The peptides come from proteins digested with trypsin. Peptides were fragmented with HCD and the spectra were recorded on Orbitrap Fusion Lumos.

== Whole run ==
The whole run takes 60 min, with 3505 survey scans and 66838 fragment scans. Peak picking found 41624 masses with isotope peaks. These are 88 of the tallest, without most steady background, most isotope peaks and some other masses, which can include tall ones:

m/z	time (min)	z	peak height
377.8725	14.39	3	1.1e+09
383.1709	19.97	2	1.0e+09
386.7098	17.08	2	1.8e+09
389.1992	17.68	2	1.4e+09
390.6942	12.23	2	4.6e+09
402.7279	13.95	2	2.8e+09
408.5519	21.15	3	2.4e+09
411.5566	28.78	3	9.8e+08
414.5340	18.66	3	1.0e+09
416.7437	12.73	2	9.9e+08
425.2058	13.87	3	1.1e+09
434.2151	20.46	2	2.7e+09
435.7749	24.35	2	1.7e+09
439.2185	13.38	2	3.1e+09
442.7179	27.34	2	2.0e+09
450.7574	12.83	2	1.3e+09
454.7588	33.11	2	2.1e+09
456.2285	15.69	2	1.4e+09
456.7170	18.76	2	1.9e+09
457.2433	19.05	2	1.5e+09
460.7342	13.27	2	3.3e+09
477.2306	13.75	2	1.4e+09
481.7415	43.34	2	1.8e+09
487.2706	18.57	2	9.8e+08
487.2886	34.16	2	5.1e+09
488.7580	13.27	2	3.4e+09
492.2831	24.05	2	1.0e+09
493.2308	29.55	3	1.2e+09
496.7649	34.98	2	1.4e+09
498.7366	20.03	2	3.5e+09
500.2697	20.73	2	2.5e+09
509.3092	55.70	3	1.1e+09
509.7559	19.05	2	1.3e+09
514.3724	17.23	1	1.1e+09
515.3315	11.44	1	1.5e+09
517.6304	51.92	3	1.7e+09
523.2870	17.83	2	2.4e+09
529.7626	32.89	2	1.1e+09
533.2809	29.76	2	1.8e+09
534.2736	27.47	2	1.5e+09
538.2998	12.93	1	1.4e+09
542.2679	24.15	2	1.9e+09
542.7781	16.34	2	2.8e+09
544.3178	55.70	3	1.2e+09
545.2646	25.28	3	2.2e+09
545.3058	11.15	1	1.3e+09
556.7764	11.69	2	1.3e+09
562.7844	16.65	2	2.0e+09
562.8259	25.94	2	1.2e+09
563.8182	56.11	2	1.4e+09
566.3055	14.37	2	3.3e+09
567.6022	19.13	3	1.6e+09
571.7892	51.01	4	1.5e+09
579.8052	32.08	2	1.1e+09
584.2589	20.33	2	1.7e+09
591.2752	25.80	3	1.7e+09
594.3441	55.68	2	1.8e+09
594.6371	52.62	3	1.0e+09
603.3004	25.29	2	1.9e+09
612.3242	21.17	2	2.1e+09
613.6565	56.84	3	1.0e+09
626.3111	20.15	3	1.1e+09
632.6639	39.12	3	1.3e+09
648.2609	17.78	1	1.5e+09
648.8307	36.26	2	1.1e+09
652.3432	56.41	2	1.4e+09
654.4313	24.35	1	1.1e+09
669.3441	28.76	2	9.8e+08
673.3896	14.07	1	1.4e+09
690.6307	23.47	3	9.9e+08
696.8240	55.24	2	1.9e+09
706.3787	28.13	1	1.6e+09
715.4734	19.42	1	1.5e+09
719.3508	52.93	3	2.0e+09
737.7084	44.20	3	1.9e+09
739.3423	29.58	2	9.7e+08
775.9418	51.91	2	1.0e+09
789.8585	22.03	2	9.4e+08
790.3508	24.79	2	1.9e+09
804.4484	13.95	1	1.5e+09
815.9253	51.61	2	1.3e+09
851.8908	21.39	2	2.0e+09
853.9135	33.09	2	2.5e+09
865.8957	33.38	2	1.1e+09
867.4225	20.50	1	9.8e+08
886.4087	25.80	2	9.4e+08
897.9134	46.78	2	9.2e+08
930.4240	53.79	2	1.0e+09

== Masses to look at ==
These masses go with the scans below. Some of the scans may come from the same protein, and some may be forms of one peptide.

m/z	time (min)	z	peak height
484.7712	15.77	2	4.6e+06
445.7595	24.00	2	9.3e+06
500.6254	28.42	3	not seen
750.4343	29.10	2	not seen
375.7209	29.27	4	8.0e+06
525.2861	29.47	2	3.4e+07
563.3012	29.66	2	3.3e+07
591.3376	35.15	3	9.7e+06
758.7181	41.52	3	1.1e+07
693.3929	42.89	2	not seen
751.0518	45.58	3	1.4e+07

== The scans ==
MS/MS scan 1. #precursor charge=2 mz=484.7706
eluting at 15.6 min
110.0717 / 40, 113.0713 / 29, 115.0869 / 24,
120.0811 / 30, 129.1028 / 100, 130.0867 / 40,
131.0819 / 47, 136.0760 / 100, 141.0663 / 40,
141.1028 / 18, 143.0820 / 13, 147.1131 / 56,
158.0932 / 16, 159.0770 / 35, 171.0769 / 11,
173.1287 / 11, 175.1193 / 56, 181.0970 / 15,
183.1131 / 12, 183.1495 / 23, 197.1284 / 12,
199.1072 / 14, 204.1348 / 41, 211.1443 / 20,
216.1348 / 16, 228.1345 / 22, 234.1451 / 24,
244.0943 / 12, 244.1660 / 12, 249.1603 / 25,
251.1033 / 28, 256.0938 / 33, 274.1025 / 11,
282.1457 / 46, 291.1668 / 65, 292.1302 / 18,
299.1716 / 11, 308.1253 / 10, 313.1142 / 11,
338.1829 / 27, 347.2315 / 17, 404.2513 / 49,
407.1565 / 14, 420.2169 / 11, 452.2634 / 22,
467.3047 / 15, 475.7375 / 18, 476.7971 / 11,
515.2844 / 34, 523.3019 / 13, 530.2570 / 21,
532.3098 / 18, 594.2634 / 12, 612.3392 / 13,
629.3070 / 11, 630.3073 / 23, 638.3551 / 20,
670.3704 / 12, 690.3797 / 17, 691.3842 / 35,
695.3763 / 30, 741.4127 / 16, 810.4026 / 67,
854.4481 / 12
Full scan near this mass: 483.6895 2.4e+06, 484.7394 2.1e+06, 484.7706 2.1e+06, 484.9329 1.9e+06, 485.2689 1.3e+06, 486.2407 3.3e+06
Annotated peaks:
ion	m/z
y1 +K	147.1131
y4 +PHA	452.2634
y5 +A	523.3019
y6 +F	670.3704
y7 +A	741.4127
b2 +LN	228.1345
b3 +A	299.1716
y1-H2O	129.1028
y1-NH3	130.0867
y3-NH3	338.1829
b3-NH3	282.1457
imm H	110.0717
imm F	120.0811
Best candidate: LNAFAPHAK 98%

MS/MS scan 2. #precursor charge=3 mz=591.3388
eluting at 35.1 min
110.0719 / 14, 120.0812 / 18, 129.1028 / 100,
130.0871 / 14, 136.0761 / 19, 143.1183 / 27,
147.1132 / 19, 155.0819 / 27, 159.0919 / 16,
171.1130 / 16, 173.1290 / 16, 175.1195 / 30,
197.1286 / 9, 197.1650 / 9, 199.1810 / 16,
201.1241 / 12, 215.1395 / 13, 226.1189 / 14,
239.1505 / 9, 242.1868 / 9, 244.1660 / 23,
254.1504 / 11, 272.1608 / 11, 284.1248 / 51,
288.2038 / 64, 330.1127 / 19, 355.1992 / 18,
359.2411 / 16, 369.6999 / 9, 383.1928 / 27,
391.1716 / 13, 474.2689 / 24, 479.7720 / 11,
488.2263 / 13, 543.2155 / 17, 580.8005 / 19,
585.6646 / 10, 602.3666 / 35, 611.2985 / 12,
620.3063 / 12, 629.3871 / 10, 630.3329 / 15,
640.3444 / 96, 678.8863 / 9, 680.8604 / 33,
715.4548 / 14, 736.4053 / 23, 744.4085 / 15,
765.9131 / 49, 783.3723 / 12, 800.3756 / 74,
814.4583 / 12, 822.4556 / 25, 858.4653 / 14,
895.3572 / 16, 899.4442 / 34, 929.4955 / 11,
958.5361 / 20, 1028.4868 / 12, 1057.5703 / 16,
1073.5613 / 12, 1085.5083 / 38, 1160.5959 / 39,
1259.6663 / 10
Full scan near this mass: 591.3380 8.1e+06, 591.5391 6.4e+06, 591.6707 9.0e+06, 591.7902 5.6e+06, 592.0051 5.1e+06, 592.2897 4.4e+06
Annotated peaks: none made
Best candidate: unassigned

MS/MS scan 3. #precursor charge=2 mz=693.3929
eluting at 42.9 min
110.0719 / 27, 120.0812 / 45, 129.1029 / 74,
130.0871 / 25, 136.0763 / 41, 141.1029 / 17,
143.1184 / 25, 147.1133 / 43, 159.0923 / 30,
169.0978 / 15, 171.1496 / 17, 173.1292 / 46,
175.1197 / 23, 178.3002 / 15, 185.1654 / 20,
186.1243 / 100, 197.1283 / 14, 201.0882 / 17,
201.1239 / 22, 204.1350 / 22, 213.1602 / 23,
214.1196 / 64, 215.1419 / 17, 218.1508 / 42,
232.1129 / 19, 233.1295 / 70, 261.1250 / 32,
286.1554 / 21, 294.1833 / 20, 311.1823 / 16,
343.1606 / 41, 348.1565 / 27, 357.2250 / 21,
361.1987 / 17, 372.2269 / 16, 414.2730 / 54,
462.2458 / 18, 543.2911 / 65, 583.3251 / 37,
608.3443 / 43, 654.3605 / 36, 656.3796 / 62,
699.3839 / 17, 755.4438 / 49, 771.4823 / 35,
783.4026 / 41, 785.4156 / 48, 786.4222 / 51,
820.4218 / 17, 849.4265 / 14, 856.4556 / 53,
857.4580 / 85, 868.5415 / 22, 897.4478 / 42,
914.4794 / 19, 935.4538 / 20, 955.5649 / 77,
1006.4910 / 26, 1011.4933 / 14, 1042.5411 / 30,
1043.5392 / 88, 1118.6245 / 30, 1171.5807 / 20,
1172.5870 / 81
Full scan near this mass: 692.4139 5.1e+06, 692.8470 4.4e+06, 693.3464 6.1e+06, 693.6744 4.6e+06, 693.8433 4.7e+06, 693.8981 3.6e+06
Annotated peaks:
ion	m/z
y1 +K	147.1133
y2 +G	204.1350
y4 +PL	414.2730
y6 +NQ	656.3796
y7 +V	755.4438
y9 +SI	955.5649
y10 +Y	1118.6245
y11++ +P	608.3443
y1-H2O	129.1029
y1-NH3	130.0871
y2-H2O	186.1243
a2	143.1184
int. PYS	348.1565
imm Y	136.0763
Best candidate: GLPYSIVNQPLGK 99%

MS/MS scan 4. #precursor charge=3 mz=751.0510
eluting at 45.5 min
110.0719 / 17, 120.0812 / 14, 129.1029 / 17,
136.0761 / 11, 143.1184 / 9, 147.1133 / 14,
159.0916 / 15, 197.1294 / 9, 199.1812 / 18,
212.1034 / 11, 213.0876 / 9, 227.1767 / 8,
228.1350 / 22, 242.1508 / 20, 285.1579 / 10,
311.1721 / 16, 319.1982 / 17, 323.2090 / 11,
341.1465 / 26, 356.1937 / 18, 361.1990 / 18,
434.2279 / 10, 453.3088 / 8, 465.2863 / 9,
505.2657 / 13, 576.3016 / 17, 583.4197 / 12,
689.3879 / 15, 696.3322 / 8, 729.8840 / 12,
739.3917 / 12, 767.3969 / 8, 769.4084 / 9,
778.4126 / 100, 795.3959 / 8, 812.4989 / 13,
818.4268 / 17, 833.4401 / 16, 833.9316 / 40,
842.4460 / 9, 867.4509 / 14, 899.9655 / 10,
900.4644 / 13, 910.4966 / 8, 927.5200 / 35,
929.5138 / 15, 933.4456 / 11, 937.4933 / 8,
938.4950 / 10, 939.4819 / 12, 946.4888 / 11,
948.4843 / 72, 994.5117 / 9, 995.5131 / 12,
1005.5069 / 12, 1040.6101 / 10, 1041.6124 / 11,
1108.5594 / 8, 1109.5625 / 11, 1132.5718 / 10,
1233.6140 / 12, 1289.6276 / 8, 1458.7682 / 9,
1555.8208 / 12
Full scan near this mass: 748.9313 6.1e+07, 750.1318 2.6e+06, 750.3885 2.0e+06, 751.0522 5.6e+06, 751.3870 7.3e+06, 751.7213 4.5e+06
Annotated peaks:
ion	m/z
y1 +K	147.1133
y3 +TA	319.1982
y4 +D	434.2279
y5 +A	505.2657
y6 +A	576.3016
y7 +L	689.3879
y8 +E	818.4268
y9 +Q	946.4888
y10 +W	1132.5718
y11 +T	1233.6140
y13 +PK	1458.7682
y13++	729.8840
y14 +P	1555.8208
y14++	778.4126
y15++ +Q	842.4460
y16++ +D	899.9655
y17++ +P	948.4843
y18++ +N	1005.5069
b3 +AGL	242.1508
b4 +N	356.1937
b7 +PDQ	696.3322
y1-H2O	129.1029
y14-H2O++	769.4084
y15-H2O++	833.4401
y15-NH3++	833.9316
y17-H2O++	939.4819
b17-H2O++	900.4644
int. NP	212.1034
int. PD	213.0876
int. LN	228.1350
int. GLN	285.1579
int. PPK	323.2090
int. PDQ	341.1465
imm W	159.0916
Best candidate: AGLNPDQPPKTWQELAADTAK 99%

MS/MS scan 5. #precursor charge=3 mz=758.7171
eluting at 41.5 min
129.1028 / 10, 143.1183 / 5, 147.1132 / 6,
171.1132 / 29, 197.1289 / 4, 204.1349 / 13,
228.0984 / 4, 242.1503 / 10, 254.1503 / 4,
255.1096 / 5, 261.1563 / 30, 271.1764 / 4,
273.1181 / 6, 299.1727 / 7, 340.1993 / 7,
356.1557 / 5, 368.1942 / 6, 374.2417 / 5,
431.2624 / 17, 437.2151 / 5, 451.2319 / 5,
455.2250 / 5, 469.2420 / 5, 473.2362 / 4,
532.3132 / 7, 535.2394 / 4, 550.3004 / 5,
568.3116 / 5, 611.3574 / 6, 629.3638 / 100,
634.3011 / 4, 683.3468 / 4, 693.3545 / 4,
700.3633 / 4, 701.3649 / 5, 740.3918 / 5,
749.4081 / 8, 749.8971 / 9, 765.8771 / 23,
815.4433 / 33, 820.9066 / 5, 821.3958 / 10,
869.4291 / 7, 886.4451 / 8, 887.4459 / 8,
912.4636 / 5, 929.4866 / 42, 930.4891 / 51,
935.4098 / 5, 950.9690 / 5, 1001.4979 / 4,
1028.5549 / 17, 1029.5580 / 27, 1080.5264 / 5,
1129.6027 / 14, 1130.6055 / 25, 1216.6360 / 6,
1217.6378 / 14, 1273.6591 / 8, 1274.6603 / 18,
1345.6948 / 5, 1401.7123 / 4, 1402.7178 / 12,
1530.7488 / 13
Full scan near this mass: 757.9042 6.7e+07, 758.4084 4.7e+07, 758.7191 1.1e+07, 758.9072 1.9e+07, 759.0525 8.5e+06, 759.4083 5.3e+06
Annotated peaks:
ion	m/z
y1 +K	147.1132
y2 +G	204.1349
y5 +SED	535.2394
y6 +V	634.3011
y8 +WD	935.4098
y14	1530.7488
y14++	765.8771
y16++ +LQ	886.4451
y17++ +E	950.9690
y18++ +T	1001.4979
y20++ +GT	1080.5264
b2 +IG	171.1132
y1-H2O	129.1028
y15-H2O++	820.9066
y15-NH3++	821.3958
b3-H2O	254.1503
a2	143.1183
Best candidate: IGTTELQPGLAEKWDVSEDGK as its M+1 isotope 99%

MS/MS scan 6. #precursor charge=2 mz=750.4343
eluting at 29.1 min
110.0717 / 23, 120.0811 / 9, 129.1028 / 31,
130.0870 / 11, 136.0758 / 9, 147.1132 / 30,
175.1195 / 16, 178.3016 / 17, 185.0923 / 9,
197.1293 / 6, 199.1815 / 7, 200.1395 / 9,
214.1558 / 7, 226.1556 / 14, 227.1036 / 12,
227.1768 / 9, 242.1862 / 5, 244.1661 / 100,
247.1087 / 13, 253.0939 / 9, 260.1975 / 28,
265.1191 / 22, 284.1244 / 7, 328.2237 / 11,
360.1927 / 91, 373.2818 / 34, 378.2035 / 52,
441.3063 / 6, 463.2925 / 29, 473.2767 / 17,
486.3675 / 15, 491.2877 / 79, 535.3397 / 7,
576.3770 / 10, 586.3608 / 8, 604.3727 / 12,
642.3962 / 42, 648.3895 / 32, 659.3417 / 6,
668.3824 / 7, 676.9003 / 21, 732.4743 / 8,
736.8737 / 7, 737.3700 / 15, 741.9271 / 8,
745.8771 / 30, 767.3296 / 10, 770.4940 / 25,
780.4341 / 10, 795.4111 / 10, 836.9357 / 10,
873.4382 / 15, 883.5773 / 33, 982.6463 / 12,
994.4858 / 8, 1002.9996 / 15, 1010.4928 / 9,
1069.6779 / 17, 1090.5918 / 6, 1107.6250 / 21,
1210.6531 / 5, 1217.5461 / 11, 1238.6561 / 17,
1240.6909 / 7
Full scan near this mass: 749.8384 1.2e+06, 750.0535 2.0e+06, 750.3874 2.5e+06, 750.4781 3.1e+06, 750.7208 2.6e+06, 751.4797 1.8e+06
Annotated peaks:
ion	m/z
y1 +R	175.1195
y5	642.3962
y6 +K	770.4940
y7 +L	883.5773
y8 +V	982.6463
y9 +S	1069.6779
y9++	535.3397
y11++ +PE	648.3895
y12++ +G	676.9003
y12-NH3++	668.3824
precursor-NH3++	741.9271
imm F	120.0811
Best candidate: FGPESVLKPELKR 99%
Another precursor seems to contribute: QLVARPDVVEMHDVTAQDPK, charge 3, m/z 750.05; its peaks: y1 147.1132, y2 244.1661, y6 659.3417, b7 780.4341, y8 873.4382, y9 1010.4928, b10 1107.6250, b11 1238.6561

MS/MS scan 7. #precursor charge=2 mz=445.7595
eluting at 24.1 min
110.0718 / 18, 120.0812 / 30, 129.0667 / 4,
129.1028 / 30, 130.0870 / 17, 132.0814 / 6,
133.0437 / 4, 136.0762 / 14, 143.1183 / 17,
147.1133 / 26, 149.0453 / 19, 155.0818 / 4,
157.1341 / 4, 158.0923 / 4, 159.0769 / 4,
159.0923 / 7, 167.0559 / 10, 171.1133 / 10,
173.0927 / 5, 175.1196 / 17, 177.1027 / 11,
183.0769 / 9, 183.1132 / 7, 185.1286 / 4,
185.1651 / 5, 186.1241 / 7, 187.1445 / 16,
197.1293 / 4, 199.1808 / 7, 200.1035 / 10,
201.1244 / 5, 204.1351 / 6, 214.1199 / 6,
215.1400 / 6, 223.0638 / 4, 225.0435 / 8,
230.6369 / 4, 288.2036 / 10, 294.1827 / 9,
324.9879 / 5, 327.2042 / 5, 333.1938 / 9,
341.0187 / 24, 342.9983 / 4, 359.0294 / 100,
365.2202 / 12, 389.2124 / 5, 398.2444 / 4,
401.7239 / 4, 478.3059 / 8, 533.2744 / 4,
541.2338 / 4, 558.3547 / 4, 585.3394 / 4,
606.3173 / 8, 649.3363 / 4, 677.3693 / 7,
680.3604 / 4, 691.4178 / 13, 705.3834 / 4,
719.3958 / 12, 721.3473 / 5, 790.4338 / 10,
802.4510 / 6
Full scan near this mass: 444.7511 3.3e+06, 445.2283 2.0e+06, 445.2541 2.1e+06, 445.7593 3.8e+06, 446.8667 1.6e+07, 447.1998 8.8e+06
Annotated peaks:
ion	m/z
y1 +K	147.1133
y2 +F	294.1827
y3 +A	365.2202
y4 +I	478.3059
y6 +NV	691.4178
b2 +AQ	200.1035
y1-H2O	129.1028
y1-NH3	130.0870
y7-NH3	802.4510
y7-NH3++	401.7239
b2-NH3	183.0769
int. NVI	327.2042
int. NVIA	398.2444
imm F	120.0812
Best candidate: AQNVIAFK 99%

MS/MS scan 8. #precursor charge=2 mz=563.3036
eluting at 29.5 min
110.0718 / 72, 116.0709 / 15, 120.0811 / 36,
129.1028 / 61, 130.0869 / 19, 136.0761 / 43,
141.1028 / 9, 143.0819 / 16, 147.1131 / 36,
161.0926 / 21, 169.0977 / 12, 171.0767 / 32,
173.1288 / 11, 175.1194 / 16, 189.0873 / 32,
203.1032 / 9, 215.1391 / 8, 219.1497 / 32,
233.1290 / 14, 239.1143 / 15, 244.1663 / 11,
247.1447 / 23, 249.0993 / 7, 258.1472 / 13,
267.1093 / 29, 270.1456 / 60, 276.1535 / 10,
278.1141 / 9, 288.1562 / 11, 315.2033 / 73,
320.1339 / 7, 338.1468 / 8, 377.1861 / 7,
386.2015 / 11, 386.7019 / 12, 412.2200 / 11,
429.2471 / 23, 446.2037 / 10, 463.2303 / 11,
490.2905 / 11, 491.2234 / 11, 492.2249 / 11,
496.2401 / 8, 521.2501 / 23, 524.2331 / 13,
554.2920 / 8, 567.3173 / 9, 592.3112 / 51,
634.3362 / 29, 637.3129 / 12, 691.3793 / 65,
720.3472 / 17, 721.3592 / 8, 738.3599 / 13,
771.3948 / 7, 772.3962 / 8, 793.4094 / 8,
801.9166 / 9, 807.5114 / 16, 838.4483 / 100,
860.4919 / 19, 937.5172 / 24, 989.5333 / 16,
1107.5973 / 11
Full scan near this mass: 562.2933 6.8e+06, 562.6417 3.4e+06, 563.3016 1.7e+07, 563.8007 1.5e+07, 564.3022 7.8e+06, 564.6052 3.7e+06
Annotated peaks:
ion	m/z
y1 +K	147.1131
y3 +PA	315.2033
y4 +N	429.2471
y5 +Y	592.3112
y6 +V	691.3793
y7 +F	838.4483
y8 +V	937.5172
b2 +ST	189.0873
b3 +V	288.1562
y1-H2O	129.1028
y1-NH3	130.0869
y4-NH3	412.2200
b2-H2O	171.0767
b3-H2O	270.1456
a2	161.0926
precursor-H2O++	554.2920
int. PA-CO	141.1028
int. PA	169.0977
int. VF-CO	219.1497
int. VF	247.1447
int. YN	278.1141
int. VYN	377.1861
int. YNPA	446.2037
imm F	120.0811
imm Y	136.0761
Best candidate: STVFVYNPAK 99%
Another precursor seems to contribute: HEAWITLEK, charge 2, m/z 563.80; its peaks: b2 267.1093, b3 338.1468, y4 490.2905, b5 637.3129, b6 738.3599, y7 860.4919, y8 989.5333

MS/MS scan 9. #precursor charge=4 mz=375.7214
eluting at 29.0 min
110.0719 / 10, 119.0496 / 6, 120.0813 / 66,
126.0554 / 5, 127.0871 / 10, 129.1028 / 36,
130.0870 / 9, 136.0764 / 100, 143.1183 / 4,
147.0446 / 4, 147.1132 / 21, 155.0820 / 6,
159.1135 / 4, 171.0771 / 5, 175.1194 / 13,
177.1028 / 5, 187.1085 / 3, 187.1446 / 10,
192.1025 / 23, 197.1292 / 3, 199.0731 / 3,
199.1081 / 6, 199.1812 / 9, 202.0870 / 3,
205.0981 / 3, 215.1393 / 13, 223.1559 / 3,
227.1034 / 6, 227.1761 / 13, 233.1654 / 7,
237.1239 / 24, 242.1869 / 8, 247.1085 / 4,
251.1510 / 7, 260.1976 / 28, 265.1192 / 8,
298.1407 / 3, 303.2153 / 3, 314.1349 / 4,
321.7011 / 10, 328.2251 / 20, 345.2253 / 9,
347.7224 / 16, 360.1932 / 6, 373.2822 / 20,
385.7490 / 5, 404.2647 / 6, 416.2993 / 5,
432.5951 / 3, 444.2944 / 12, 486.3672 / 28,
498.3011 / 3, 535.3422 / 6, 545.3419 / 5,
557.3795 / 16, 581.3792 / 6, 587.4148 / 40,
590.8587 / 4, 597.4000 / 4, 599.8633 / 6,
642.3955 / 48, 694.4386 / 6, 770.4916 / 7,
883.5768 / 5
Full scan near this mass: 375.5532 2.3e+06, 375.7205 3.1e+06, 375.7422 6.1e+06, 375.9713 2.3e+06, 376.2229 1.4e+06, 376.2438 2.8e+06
The same neutral mass as scan 6, at another charge and at about the same time. The peaks in common include scan 6's y1, y5, y6, y7 and y9++.
Annotated peaks:
ion	m/z
y1 +R	175.1194
y2 +K	303.2153
y3 +L	416.2993
y4 +E	545.3419
y5 +P	642.3955
y5++	321.7011
y6 +K	770.4916
y6++	385.7490
y7 +L	883.5768
y9++ +SV	535.3422
y10++ +E	599.8633
y11+++ +P	432.5951
b2 +FG	205.0981
y10-H2O++	590.8587
a2	177.1028
int. PES	314.1349
imm F	120.0813
Best candidate: FGPESVLKPELKR 99%

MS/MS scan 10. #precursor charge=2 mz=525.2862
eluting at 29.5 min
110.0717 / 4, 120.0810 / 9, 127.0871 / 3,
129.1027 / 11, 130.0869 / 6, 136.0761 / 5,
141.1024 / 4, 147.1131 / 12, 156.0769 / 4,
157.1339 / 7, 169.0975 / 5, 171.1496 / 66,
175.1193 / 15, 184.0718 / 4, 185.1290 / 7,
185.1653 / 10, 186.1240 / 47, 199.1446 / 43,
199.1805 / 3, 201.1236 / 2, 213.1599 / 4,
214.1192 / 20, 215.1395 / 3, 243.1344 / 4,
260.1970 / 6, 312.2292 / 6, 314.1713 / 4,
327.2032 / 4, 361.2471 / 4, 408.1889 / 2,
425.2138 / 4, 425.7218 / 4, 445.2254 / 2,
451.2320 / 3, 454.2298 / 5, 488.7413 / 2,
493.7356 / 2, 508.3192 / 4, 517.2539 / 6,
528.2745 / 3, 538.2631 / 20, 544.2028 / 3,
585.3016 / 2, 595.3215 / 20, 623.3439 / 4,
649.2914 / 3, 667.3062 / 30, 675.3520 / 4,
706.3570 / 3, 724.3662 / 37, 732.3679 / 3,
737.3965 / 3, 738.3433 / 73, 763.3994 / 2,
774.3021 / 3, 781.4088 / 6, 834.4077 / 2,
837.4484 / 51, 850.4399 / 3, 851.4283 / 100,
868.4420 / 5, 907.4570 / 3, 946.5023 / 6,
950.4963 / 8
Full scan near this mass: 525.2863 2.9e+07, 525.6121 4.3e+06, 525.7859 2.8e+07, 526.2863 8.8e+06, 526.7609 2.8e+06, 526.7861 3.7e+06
Annotated peaks:
ion	m/z
y1 +R	175.1193
y3 +FE	451.2320
y4 +S	538.2631
y5 +E	667.3062
y6 +A	738.3433
y7 +I	851.4283
y8 +V	950.4963
b2 +VV	199.1446
b3 +I	312.2292
y5-H2O	649.2914
y7-NH3	834.4077
a2	171.1496
int. IA-CO	157.1339
int. IA	185.1290
int. VI-CO	185.1653
int. VI	213.1599
int. IAE	314.1713
imm F	120.0810
Best candidate: VVIAESFER 99%

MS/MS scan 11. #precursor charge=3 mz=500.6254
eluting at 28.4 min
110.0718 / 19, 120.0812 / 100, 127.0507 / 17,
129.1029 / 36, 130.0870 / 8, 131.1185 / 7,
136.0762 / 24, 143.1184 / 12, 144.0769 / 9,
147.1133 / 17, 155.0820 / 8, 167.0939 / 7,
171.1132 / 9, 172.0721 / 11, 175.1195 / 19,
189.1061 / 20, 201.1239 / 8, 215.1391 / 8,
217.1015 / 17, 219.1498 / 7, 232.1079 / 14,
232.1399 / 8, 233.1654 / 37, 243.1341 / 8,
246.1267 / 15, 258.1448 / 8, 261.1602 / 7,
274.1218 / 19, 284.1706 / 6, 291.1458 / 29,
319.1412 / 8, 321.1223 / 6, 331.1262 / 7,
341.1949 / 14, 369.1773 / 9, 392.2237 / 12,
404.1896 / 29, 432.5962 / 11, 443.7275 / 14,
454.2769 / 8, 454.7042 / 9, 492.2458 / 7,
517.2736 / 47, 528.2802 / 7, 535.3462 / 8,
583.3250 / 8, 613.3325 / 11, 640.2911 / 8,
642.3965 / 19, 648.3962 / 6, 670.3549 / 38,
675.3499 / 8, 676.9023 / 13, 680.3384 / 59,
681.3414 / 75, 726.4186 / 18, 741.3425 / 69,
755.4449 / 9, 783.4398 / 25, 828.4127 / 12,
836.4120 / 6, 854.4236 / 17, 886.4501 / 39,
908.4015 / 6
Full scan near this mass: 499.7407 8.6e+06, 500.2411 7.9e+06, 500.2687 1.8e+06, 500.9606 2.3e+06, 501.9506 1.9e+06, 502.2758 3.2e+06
The same neutral mass as scan 6, at another charge. The peaks in common include that scan's y1, y5, y9++, y11++ and y12++.
Annotated peaks:
ion	m/z
y1 +R	175.1195
y5	642.3965
y9++	535.3462
y11++ +PE	648.3962
y11+++	432.5962
y12++ +G	676.9023
imm F	120.0812
Best candidate: FGPESVLKPELKR 90%

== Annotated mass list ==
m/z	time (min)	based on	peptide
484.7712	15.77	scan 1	LNAFAPHAK
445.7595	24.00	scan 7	AQNVIAFK
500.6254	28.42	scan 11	FGPESVLKPELKR
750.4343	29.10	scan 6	FGPESVLKPELKR
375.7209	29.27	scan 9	FGPESVLKPELKR
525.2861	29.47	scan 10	VVIAESFER
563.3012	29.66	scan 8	STVFVYNPAK
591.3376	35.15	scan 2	unassigned
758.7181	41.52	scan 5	IGTTELQPGLAEKWDVSEDGK as its M+1 isotope
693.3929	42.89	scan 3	GLPYSIVNQPLGK
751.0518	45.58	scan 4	AGLNPDQPPKTWQELAADTAK